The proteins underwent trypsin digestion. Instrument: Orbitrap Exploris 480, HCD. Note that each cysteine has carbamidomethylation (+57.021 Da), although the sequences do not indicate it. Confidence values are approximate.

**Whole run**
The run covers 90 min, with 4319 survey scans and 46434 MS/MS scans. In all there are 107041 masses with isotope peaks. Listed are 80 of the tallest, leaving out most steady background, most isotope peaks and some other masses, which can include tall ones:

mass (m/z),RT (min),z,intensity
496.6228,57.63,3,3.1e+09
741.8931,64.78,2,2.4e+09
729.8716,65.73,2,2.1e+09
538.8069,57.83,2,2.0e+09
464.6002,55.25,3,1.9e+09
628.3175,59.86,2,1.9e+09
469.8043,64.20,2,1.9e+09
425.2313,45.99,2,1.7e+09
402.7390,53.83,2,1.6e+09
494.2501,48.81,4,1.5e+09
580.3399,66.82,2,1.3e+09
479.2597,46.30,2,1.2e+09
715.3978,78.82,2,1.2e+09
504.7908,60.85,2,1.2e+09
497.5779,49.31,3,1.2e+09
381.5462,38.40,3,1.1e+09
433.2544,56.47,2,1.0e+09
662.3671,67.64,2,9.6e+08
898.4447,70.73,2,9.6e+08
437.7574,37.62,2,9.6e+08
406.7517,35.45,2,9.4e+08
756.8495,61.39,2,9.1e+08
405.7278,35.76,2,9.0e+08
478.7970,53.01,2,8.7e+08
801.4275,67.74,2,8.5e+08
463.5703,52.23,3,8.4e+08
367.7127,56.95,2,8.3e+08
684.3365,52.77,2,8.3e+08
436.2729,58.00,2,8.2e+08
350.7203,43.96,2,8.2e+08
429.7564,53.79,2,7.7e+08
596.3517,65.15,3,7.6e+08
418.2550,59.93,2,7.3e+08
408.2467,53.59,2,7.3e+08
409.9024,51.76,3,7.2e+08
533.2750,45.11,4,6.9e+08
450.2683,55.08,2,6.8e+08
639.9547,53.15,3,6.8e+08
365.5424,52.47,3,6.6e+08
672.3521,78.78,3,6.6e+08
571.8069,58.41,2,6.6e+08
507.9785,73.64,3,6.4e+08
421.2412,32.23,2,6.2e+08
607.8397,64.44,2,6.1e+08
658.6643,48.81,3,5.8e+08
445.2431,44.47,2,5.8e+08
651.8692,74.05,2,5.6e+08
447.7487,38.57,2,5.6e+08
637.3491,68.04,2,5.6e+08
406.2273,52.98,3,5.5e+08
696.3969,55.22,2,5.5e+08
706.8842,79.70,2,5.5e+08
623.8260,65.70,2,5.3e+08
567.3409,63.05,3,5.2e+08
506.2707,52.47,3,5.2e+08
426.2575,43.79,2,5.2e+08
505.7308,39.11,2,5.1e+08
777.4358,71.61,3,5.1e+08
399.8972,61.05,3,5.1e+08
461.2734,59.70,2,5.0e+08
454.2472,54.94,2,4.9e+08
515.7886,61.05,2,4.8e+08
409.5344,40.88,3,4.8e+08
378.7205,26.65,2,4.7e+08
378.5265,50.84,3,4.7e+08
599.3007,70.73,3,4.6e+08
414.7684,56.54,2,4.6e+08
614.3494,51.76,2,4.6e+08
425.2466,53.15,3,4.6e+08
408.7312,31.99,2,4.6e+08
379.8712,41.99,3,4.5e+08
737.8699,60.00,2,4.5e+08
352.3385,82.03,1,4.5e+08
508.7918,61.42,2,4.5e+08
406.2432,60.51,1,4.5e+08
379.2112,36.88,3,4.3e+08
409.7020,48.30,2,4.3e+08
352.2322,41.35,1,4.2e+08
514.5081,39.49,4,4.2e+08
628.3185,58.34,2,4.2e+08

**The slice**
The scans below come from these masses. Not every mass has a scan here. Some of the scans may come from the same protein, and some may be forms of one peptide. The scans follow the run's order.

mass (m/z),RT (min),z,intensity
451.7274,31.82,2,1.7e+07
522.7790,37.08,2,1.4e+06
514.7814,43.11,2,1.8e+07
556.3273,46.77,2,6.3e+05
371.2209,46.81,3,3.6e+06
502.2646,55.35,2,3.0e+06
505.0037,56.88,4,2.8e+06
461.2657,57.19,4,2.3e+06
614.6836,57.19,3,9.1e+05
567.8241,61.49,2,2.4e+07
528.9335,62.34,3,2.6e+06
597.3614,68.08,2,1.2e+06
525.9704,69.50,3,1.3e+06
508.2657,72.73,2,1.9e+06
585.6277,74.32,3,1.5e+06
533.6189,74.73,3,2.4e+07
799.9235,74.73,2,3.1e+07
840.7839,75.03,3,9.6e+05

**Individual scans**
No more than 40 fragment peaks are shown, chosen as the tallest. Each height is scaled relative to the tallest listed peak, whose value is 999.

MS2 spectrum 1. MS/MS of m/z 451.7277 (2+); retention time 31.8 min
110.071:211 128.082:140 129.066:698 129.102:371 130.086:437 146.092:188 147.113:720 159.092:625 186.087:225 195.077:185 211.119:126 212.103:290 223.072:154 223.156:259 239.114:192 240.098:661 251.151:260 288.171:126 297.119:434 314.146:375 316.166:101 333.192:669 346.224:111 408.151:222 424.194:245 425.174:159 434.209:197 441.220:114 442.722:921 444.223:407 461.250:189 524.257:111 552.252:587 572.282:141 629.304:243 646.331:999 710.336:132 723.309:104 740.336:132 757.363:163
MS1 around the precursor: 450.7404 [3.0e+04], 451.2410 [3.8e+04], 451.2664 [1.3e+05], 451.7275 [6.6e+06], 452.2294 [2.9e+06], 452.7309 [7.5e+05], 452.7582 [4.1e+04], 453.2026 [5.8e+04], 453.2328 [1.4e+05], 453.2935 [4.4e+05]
ID: QQGQQWK
Reliability: 99%
Peak assignments:
110.071 211 ?
128.082 140 ?
129.066 698 ?
129.102 371 y1-H2O
130.086 437 y1-NH3
146.092 188 ?
147.113 720 y1
159.092 625 imm W
186.087 225 internal QG
195.077 185 ?
211.119 126 ?
212.103 290 ?
223.072 154 ?
223.156 259 ?
239.114 192 b2-H2O
240.098 661 b2-NH3
251.151 260 ?
288.171 126 ?
297.119 434 b3-NH3
314.146 375 b3
316.166 101 y2-NH3
333.192 669 y2
346.224 111 ?
408.151 222 ?
424.194 245 b4-H2O
425.174 159 b4-NH3
434.209 197 ?
441.220 114 ?
442.722 921 prec-H2O^2+
444.223 407 y3-NH3
461.250 189 y3
524.257 111 ?
552.252 587 b5-H2O
572.282 141 y4-NH3
629.304 243 y5-NH3
646.331 999 y5
710.336 132 ?
723.309 104 ?
740.336 132 ?
757.363 163 y6-NH3

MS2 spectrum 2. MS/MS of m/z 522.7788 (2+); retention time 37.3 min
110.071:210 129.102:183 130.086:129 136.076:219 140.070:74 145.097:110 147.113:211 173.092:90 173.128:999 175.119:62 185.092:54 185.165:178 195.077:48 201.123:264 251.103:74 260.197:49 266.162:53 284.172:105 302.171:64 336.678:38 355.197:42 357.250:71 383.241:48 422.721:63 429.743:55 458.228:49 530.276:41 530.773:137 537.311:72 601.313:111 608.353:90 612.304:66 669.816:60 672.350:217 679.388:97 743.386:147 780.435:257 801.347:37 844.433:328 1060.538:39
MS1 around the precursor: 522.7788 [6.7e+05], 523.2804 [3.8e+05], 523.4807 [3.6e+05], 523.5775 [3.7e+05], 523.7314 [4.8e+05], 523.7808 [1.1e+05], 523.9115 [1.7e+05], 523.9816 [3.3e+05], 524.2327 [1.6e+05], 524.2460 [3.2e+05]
ID: SITAAAM[Oxidation]VHK
Reliability: 99%
Peak assignments:
110.071 210 imm H
129.102 183 y1-H2O
130.086 129 y1-NH3
136.076 219 ?
140.070 74 ?
145.097 110 internal TA-CO
147.113 211 y1
173.092 90 internal TA
173.128 999 a2
175.119 62 ?
185.092 54 ?
185.165 178 ?
195.077 48 ?
201.123 264 b2
251.103 74 ?
260.197 49 ?
266.162 53 y2-H2O
284.172 105 y2
302.171 64 b3
336.678 38 y6^2+
355.197 42 b4-H2O
357.250 71 ?
383.241 48 y3
422.721 63 y8^2+
429.743 55 ?
458.228 49 ?
530.276 41 y4
530.773 137 ?
537.311 72 y5-CH4SO
601.313 111 y5
608.353 90 y6-CH4SO
612.304 66 ?
669.816 60 ?
672.350 217 y6
679.388 97 y7-CH4SO
743.386 147 y7
780.435 257 y8-CH4SO
801.347 37 ?
844.433 328 y8
1060.538 39 ?

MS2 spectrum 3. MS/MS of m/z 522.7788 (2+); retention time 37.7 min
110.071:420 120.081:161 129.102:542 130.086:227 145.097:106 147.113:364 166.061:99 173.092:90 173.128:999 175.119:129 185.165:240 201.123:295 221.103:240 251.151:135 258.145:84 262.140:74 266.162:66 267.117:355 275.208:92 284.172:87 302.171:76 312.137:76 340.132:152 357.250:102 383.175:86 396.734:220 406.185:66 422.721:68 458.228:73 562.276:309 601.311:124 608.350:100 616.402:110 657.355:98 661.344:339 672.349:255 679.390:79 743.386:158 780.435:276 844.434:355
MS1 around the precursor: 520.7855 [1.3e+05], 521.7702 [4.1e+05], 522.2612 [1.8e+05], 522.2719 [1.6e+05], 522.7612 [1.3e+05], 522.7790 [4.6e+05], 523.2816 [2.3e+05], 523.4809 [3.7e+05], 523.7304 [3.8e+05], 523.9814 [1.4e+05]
The same precursor as scan 2 and at about the same time. Recurring here: that scan's b3, y1, y2, y5, y6, y7, y8 and y8^2+.
ID: SITAAAM[Oxidation]VHK
Reliability: 99%
Peak assignments:
110.071 420 imm H
120.081 161 ?
129.102 542 y1-H2O
130.086 227 y1-NH3
145.097 106 internal TA-CO
147.113 364 y1
166.061 99 ?
173.092 90 internal TA
173.128 999 a2
175.119 129 ?
185.165 240 ?
201.123 295 b2
221.103 240 ?
251.151 135 ?
258.145 84 ?
262.140 74 ?
266.162 66 y2-H2O
267.117 355 ?
275.208 92 ?
284.172 87 y2
302.171 76 b3
312.137 76 ?
340.132 152 ?
357.250 102 ?
383.175 86 ?
396.734 220 ?
406.185 66 ?
422.721 68 y8^2+
458.228 73 ?
562.276 309 ?
601.311 124 y5
608.350 100 y6-CH4SO
616.402 110 ?
657.355 98 ?
661.344 339 ?
672.349 255 y6
679.390 79 y7-CH4SO
743.386 158 y7
780.435 276 y8-CH4SO
844.434 355 y8

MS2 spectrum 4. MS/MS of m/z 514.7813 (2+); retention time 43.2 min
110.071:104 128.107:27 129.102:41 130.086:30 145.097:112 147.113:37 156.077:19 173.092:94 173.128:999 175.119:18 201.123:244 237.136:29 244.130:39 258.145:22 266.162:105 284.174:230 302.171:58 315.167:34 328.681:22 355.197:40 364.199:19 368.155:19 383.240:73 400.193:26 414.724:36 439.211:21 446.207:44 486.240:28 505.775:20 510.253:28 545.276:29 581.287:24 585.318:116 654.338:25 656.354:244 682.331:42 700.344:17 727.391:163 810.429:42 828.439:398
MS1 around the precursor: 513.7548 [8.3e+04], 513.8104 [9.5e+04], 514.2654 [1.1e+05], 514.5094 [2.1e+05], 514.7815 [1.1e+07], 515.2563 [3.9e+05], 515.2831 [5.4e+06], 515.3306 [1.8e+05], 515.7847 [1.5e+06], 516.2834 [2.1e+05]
Relative to scan 2, this peptide measures about 16.00 Da lighter. Shared peaks include scan 2's b2, b3, y1, y2 and y3. Shifted by that mass, divided by the ion's charge: that scan's y5 to 585.318, y6 to 656.354, y6^2+ to 328.681, y7 to 727.391, y8 to 828.439.
ID: SITAAAMVHK
Reliability: 99%
Peak assignments:
110.071 104 imm H
128.107 27 ?
129.102 41 y1-H2O
130.086 30 y1-NH3
145.097 112 internal TA-CO
147.113 37 y1
156.077 19 ?
173.092 94 internal TA
173.128 999 a2
175.119 18 ?
201.123 244 b2
237.136 29 internal VH
244.130 39 internal TAA
258.145 22 ?
266.162 105 y2-H2O
284.174 230 y2
302.171 58 b3
315.167 34 internal TAAA
328.681 22 y6^2+
355.197 40 b4-H2O
364.199 19 y7^2+
368.155 19 ?
383.240 73 y3
400.193 26 ?
414.724 36 y8^2+
439.211 21 internal AMVH
446.207 44 ?
486.240 28 ?
505.775 20 prec-H2O^2+
510.253 28 ?
545.276 29 ?
581.287 24 ?
585.318 116 y5
654.338 25 ?
656.354 244 y6
682.331 42 ?
700.344 17 ?
727.391 163 y7
810.429 42 y8-H2O
828.439 398 y8

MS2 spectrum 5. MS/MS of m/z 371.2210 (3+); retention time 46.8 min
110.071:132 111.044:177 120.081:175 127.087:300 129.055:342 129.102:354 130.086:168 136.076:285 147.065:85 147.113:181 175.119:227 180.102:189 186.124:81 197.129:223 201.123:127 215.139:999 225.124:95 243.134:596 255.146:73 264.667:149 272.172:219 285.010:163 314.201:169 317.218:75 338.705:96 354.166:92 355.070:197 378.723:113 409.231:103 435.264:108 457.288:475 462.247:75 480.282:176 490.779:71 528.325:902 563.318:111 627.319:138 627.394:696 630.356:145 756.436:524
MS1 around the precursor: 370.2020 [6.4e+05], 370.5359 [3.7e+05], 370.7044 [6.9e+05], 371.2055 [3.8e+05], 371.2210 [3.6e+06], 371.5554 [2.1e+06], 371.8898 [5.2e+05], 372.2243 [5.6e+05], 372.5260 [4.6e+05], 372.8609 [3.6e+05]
ID: LEIEVAGKPR
Reliability: 99%
Peak assignments:
110.071 132 ?
111.044 177 ?
120.081 175 ?
127.087 300 ?
129.055 342 ?
129.102 354 ?
130.086 168 ?
136.076 285 ?
147.065 85 ?
147.113 181 ?
175.119 227 y1
180.102 189 ?
186.124 81 internal GK
197.129 223 ?
201.123 127 ?
215.139 999 a2
225.124 95 b2-H2O
243.134 596 b2
255.146 73 y2-NH3
264.667 149 y5^2+
272.172 219 y2
285.010 163 ?
314.201 169 y6^2+
317.218 75 ?
338.705 96 ?
354.166 92 ?
355.070 197 ?
378.723 113 y7^2+
409.231 103 ?
435.264 108 y8^2+
457.288 475 y4
462.247 75 ?
480.282 176 ?
490.779 71 y9-H2O^2+
528.325 902 y5
563.318 111 ?
627.319 138 ?
627.394 696 y6
630.356 145 ?
756.436 524 y7

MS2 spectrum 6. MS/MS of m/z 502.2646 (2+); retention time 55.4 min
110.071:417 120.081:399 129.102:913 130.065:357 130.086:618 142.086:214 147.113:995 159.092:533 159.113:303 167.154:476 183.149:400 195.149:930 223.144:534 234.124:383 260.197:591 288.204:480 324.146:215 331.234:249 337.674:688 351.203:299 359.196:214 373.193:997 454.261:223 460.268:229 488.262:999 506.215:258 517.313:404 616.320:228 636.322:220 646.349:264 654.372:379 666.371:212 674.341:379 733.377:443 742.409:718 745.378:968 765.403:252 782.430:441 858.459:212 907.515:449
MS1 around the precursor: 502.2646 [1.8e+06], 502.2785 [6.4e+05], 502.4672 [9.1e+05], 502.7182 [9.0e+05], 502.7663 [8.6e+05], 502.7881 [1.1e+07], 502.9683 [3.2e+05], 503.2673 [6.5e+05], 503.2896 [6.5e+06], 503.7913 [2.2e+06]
ID: NFPVEELR
Reliability: 90%
Peak assignments:
110.071 417 ?
120.081 399 imm F
129.102 913 ?
130.065 357 ?
130.086 618 ?
142.086 214 ?
147.113 995 ?
159.092 533 ?
159.113 303 ?
167.154 476 ?
183.149 400 ?
195.149 930 ?
223.144 534 ?
234.124 383 a2
260.197 591 ?
288.204 480 y2
324.146 215 ?
331.234 249 ?
337.674 688 ?
351.203 299 ?
359.196 214 ?
373.193 997 ?
454.261 223 ?
460.268 229 ?
488.262 999 ?
506.215 258 ?
517.313 404 ?
616.320 228 ?
636.322 220 ?
646.349 264 ?
654.372 379 ?
666.371 212 ?
674.341 379 ?
733.377 443 ?
742.409 718 y6
745.378 968 ?
765.403 252 ?
782.430 441 ?
858.459 212 ?
907.515 449 ?

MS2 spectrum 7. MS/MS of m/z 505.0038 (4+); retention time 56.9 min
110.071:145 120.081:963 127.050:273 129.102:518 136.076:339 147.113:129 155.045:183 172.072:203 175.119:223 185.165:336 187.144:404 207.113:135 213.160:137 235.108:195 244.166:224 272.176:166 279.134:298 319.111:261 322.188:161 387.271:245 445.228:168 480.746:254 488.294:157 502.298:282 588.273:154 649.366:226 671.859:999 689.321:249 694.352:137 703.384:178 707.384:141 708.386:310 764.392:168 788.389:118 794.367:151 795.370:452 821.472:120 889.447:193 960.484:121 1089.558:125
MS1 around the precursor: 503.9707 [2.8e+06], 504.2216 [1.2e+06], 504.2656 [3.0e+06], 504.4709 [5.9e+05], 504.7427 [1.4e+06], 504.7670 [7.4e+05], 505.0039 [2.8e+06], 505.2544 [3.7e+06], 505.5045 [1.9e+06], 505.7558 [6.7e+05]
ID: TLQHLMDAFAGESQANRK
Reliability: 90%
Peak assignments:
110.071 145 imm H
120.081 963 imm F
127.050 273 ?
129.102 518 y1-H2O
136.076 339 ?
147.113 129 y1
155.045 183 ?
172.072 203 ?
175.119 223 ?
185.165 336 ?
187.144 404 a2
207.113 135 ?
213.160 137 ?
235.108 195 ?
244.166 224 ?
272.176 166 ?
279.134 298 ?
319.111 261 ?
322.188 161 ?
387.271 245 ?
445.228 168 y8^2+
480.746 254 y9^2+
488.294 157 y4
502.298 282 ?
588.273 154 ?
649.366 226 ?
671.859 999 ?
689.321 249 ?
694.352 137 ?
703.384 178 y6
707.384 141 ?
708.386 310 ?
764.392 168 ?
788.389 118 ?
794.367 151 ?
795.370 452 ?
821.472 120 ?
889.447 193 y8
960.484 121 y9
1089.558 125 ?
Likely co-fragmented peptide: GNPRPEVDFDLVR, 3+, precursor 505.26. Ions: 172.072 [b2] | 175.119 [y1] | 387.271 [y3] | 502.298 [y4] | 649.366 [y5] | 764.392 [y6] | 1089.558 [y9]

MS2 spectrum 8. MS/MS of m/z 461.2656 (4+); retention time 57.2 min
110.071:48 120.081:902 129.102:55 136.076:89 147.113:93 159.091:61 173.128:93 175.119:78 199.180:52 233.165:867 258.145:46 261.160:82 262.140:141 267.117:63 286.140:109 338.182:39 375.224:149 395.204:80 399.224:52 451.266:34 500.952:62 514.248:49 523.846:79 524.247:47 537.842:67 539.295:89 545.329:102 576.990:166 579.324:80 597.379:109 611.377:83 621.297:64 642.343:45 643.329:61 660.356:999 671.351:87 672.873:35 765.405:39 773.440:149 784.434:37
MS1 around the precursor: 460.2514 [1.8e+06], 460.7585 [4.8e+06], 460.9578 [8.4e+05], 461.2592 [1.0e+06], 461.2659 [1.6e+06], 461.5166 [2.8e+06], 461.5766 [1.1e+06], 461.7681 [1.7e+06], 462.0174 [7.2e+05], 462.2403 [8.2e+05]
ID: LIDRPIRPLFPEGYR
Reliability: 99%
Peak assignments:
110.071 48 ?
120.081 902 imm F
129.102 55 ?
136.076 89 imm Y
147.113 93 ?
159.091 61 ?
173.128 93 ?
175.119 78 y1
199.180 52 a2
233.165 867 ?
258.145 46 ?
261.160 82 ?
262.140 141 ?
267.117 63 ?
286.140 109 ?
338.182 39 y2
375.224 149 ?
395.204 80 y3
399.224 52 ?
451.266 34 ?
500.952 62 y12^3+
514.248 49 ?
523.846 79 ?
524.247 47 y4
537.842 67 b9^2+
539.295 89 y13^3+
545.329 102 ?
576.990 166 y14^3+
579.324 80 ?
597.379 109 ?
611.377 83 b10^2+
621.297 64 y5
642.343 45 ?
643.329 61 ?
660.356 999 ?
671.351 87 ?
672.873 35 y11^2+
765.405 39 ?
773.440 149 ?
784.434 37 ?

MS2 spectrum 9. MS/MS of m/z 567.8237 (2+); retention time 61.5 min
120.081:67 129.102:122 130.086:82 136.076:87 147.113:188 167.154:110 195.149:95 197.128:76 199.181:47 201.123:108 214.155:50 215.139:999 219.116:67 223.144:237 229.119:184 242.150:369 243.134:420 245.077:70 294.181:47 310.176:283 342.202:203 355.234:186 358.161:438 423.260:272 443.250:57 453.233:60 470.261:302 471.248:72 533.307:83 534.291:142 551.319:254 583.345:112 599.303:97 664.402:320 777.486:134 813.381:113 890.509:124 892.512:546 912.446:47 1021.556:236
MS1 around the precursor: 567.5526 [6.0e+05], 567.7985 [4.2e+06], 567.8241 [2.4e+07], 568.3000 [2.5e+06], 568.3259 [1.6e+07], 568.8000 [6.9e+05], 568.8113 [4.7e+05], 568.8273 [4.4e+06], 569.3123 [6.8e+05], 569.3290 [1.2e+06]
ID: LEDIIQIYK
Reliability: 99%
Peak assignments:
120.081 67 ?
129.102 122 y1-H2O
130.086 82 y1-NH3
136.076 87 imm Y
147.113 188 y1
167.154 110 ?
195.149 95 ?
197.128 76 ?
199.181 47 ?
201.123 108 internal DI-CO
214.155 50 internal IQ-CO
215.139 999 a2
219.116 67 ?
223.144 237 ?
229.119 184 internal DI
242.150 369 internal IQ
243.134 420 b2
245.077 70 internal ED
294.181 47 ?
310.176 283 y2
342.202 203 internal DII
355.234 186 internal IIQ
358.161 438 b3
423.260 272 y3
443.250 57 a4
453.233 60 b4-H2O
470.261 302 internal DIIQ
471.248 72 b4
533.307 83 y4-H2O
534.291 142 y4-NH3
551.319 254 y4
583.345 112 ?
599.303 97 ?
664.402 320 y5
777.486 134 y6
813.381 113 ?
890.509 124 ?
892.512 546 y7
912.446 47 ?
1021.556 236 y8

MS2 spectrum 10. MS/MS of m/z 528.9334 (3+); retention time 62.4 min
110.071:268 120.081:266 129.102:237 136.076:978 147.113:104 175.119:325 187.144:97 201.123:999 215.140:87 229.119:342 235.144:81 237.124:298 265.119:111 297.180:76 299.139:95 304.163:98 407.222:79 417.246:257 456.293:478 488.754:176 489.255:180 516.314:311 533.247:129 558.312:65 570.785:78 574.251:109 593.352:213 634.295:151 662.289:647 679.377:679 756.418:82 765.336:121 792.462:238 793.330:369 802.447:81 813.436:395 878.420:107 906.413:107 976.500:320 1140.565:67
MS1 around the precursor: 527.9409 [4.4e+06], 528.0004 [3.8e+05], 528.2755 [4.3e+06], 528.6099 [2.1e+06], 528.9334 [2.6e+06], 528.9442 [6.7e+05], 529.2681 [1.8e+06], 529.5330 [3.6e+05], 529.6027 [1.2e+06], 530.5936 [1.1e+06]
ID: QM[Oxidation]GLSIMEYVIER
Reliability: 40%
Alternative assignments: QMGLSIM[Oxidation]EYVIER (prob. 35%)
Peak assignments under the best match:
110.071 268 ?
120.081 266 ?
129.102 237 ?
136.076 978 imm Y
147.113 104 ?
175.119 325 y1
187.144 97 ?
201.123 999 ?
215.140 87 ?
229.119 342 ?
235.144 81 ?
237.124 298 ?
265.119 111 ?
297.180 76 ?
299.139 95 ?
304.163 98 y2
407.222 79 ?
417.246 257 y3
456.293 478 ?
488.754 176 ?
489.255 180 ?
516.314 311 y4
533.247 129 ?
558.312 65 ?
570.785 78 ?
574.251 109 ?
593.352 213 ?
634.295 151 ?
662.289 647 ?
679.377 679 y5
756.418 82 ?
765.336 121 ?
792.462 238 ?
793.330 369 ?
802.447 81 ?
813.436 395 ?
878.420 107 ?
906.413 107 b8
976.500 320 ?
1140.565 67 ?

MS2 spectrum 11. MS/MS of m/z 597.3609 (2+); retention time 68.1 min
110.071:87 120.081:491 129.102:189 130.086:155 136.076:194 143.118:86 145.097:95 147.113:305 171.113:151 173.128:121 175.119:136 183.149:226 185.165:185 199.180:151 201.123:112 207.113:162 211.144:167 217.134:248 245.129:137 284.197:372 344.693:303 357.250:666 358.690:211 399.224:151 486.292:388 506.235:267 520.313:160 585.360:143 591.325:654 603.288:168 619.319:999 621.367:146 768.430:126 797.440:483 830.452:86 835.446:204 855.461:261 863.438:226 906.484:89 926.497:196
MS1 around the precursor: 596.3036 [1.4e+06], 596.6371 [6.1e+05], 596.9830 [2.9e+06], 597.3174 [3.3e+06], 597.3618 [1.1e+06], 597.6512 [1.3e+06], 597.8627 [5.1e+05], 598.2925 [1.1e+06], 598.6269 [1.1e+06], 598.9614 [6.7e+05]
ID: IGLLPDVPLEK
Reliability: 99%
Peak assignments:
110.071 87 ?
120.081 491 ?
129.102 189 y1-H2O
130.086 155 y1-NH3
136.076 194 ?
143.118 86 a2
145.097 95 ?
147.113 305 y1
171.113 151 b2
173.128 121 ?
175.119 136 ?
183.149 226 ?
185.165 185 ?
199.180 151 ?
201.123 112 ?
207.113 162 ?
211.144 167 ?
217.134 248 ?
245.129 137 ?
284.197 372 b3
344.693 303 ?
357.250 666 ?
358.690 211 ?
399.224 151 y7^2+
486.292 388 y4
506.235 267 ?
520.313 160 ?
585.360 143 y5
591.325 654 ?
603.288 168 ?
619.319 999 ?
621.367 146 ?
768.430 126 ?
797.440 483 y7
830.452 86 ?
835.446 204 ?
855.461 261 ?
863.438 226 ?
906.484 89 ?
926.497 196 ?
Likely co-fragmented peptide: ERYGIPFASFTYPIK, 3+, precursor 596.98. Ions: 357.250 [y3] | 506.235 [b4] | 520.313 [y4] | 619.319 [b5] | 768.430 [y6] | 855.461 [y7] | 863.438 [b7] | 926.497 [y8]

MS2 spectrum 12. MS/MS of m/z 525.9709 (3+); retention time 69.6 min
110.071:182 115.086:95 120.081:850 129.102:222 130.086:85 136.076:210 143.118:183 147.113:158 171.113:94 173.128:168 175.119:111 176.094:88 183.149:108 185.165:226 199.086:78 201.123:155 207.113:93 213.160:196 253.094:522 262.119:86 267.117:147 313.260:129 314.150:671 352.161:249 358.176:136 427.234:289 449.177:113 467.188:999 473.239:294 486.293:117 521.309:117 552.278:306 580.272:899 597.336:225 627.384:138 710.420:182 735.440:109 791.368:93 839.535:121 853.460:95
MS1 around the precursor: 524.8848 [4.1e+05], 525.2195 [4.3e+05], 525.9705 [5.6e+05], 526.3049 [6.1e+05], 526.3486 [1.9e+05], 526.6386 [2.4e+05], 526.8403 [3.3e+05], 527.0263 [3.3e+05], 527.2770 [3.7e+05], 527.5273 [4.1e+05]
ID: LTRPELMTLFNLK
Reliability: 90%
Peak assignments:
110.071 182 ?
115.086 95 ?
120.081 850 imm F
129.102 222 y1-H2O
130.086 85 y1-NH3
136.076 210 ?
143.118 183 ?
147.113 158 y1
171.113 94 ?
173.128 168 ?
175.119 111 ?
176.094 88 ?
183.149 108 ?
185.165 226 ?
199.086 78 ?
201.123 155 ?
207.113 93 ?
213.160 196 ?
253.094 522 ?
262.119 86 ?
267.117 147 ?
313.260 129 ?
314.150 671 ?
352.161 249 ?
358.176 136 ?
427.234 289 ?
449.177 113 ?
467.188 999 ?
473.239 294 ?
486.293 117 ?
521.309 117 y4
552.278 306 ?
580.272 899 ?
597.336 225 b5
627.384 138 ?
710.420 182 b6
735.440 109 y6
791.368 93 ?
839.535 121 ?
853.460 95 ?

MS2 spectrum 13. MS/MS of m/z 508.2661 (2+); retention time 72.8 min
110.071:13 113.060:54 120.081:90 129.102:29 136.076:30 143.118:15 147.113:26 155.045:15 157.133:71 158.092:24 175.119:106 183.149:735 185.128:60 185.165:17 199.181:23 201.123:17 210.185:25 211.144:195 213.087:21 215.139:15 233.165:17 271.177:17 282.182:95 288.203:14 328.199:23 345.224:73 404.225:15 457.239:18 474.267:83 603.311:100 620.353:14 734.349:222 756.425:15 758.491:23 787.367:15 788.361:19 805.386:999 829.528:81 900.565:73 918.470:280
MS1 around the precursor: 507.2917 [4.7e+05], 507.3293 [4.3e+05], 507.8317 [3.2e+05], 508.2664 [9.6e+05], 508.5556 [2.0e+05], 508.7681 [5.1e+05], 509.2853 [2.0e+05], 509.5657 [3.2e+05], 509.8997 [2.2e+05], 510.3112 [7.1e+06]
ID: PIAMEEGLR
Reliability: 99%
Peak assignments:
110.071 13 ?
113.060 54 ?
120.081 90 ?
129.102 29 ?
136.076 30 ?
143.118 15 ?
147.113 26 ?
155.045 15 ?
157.133 71 internal IA-CO
158.092 24 y1-NH3
175.119 106 y1
183.149 735 a2
185.128 60 internal IA
185.165 17 ?
199.181 23 ?
201.123 17 ?
210.185 25 ?
211.144 195 b2
213.087 21 ?
215.139 15 ?
233.165 17 ?
271.177 17 y2-NH3
282.182 95 b3
288.203 14 y2
328.199 23 y3-NH3
345.224 73 y3
404.225 15 ?
457.239 18 y4-NH3
474.267 83 y4
603.311 100 y5
620.353 14 ?
734.349 222 y6
756.425 15 ?
758.491 23 ?
787.367 15 ?
788.361 19 y7-NH3
805.386 999 y7
829.528 81 ?
900.565 73 ?
918.470 280 y8

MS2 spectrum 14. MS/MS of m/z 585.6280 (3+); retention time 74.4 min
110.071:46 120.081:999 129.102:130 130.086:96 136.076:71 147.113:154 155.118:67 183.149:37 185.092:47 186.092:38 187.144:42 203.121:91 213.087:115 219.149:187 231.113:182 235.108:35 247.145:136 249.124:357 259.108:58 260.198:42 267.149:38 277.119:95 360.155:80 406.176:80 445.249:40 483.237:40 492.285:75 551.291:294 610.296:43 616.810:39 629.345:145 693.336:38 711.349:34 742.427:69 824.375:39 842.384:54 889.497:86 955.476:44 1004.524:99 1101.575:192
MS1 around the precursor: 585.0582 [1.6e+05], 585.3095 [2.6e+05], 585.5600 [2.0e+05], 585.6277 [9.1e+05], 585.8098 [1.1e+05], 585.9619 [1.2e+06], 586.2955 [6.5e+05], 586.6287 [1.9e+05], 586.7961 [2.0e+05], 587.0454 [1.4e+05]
ID: EFFVMPDFIHTMIK
Reliability: 99%
Peak assignments:
110.071 46 imm H
120.081 999 imm F
129.102 130 y1-H2O
130.086 96 y1-NH3
136.076 71 ?
147.113 154 y1
155.118 67 ?
183.149 37 ?
185.092 47 internal PD-CO
186.092 38 ?
187.144 42 ?
203.121 91 ?
213.087 115 internal PD
219.149 187 internal FV-CO
231.113 182 ?
235.108 35 ?
247.145 136 internal FV
249.124 357 a2
259.108 58 b2-H2O
260.198 42 y2
267.149 38 ?
277.119 95 b2
360.155 80 internal PDF
406.176 80 b3-H2O
445.249 40 y7^2+
483.237 40 internal IHTM
492.285 75 y4
551.291 294 y9^2+
610.296 43 internal PDFIH
616.810 39 y10^2+
629.345 145 y5
693.336 38 ?
711.349 34 internal PDFIHT
742.427 69 y6
824.375 39 ?
842.384 54 ?
889.497 86 y7
955.476 44 ?
1004.524 99 y8
1101.575 192 y9

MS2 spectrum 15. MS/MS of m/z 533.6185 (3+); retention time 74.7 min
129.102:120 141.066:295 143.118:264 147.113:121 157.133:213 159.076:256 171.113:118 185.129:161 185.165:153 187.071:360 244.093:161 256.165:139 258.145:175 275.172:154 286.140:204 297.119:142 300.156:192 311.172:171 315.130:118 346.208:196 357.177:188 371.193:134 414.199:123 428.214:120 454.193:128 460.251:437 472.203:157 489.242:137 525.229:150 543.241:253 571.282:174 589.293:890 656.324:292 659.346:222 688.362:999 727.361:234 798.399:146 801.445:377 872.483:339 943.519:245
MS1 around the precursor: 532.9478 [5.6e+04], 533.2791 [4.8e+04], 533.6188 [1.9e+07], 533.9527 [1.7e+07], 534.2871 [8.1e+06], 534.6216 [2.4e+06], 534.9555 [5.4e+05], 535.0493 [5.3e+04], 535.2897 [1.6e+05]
ID: ADGLDALAALVENAQK
Reliability: 99%
Peak assignments:
129.102 120 y1-H2O
141.066 295 ?
143.118 264 internal GL-CO
147.113 121 y1
157.133 213 internal AL-CO
159.076 256 a2
171.113 118 internal GL
185.129 161 internal AL
185.165 153 ?
187.071 360 b2
244.093 161 b3
256.165 139 internal ALA
258.145 175 y2-NH3
275.172 154 y2
286.140 204 internal DGL
297.119 142 internal ENA-H2O
300.156 192 internal LDA
311.172 171 ?
315.130 118 internal ENA
346.208 196 y3
357.177 188 b4
371.193 134 internal DALA
414.199 123 internal VENA
428.214 120 ?
454.193 128 b5-H2O
460.251 437 y4
472.203 157 b5
489.242 137 ?
525.229 150 b6-H2O
543.241 253 b6
571.282 174 y5-H2O
589.293 890 y5
656.324 292 b7
659.346 222 ?
688.362 999 y6
727.361 234 b8
798.399 146 b9
801.445 377 y7
872.483 339 y8
943.519 245 y9

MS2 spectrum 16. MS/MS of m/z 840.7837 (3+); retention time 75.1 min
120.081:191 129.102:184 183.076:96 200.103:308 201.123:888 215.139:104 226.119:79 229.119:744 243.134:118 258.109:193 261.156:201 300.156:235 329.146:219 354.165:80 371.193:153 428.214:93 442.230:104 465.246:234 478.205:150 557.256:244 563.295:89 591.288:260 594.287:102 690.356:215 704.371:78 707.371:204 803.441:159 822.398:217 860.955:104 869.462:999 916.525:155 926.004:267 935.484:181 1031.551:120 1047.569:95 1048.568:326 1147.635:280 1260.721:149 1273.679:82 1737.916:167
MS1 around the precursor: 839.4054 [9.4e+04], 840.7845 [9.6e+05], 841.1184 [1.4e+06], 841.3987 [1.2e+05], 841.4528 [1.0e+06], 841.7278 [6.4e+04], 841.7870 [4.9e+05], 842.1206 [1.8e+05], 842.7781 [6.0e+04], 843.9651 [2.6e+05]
ID: DLAQEILPGEGHLVLIDLEGFNK
Reliability: 99%
Peak assignments:
120.081 191 imm F
129.102 184 y1-H2O
183.076 96 ?
200.103 308 internal AQ
201.123 888 a2
215.139 104 internal EI-CO
226.119 79 ?
229.119 744 b2
243.134 118 internal EI
258.109 193 internal QE
261.156 201 y2
300.156 235 b3
329.146 219 internal AQE
354.165 80 ?
371.193 153 internal QEI
428.214 93 b4
442.230 104 internal LAQE
465.246 234 y4
478.205 150 internal PGEGH
557.256 244 b5
563.295 89 ?
591.288 260 internal PGEGHL
594.287 102 y5
690.356 215 ?
704.371 78 ?
707.371 204 y6
803.441 159 ?
822.398 217 y7
860.955 104 y16-NH3^2+
869.462 999 y16^2+
916.525 155 ?
926.004 267 y17^2+
935.484 181 y8
1031.551 120 ?
1047.569 95 ?
1048.568 326 y9
1147.635 280 y10
1260.721 149 y11
1273.679 82 ?
1737.916 167 y16

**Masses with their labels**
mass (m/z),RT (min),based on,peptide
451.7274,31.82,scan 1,QQGQQWK
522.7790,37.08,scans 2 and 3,SITAAAM[Oxidation]VHK
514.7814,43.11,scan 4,SITAAAMVHK
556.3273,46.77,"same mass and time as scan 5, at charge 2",LEIEVAGKPR
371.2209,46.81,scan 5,LEIEVAGKPR
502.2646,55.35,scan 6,NFPVEELR
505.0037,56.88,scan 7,TLQHLMDAFAGESQANRK
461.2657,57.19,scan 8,LIDRPIRPLFPEGYR
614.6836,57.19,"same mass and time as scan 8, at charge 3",LIDRPIRPLFPEGYR
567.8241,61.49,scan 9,LEDIIQIYK
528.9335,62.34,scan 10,QM[Oxidation]GLSIMEYVIER (only a guess)
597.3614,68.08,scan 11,IGLLPDVPLEK
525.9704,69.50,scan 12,LTRPELMTLFNLK
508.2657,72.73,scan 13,PIAMEEGLR
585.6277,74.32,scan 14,EFFVMPDFIHTMIK
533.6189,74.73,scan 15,ADGLDALAALVENAQK
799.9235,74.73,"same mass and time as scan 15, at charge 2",ADGLDALAALVENAQK
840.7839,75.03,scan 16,DLAQEILPGEGHLVLIDLEGFNK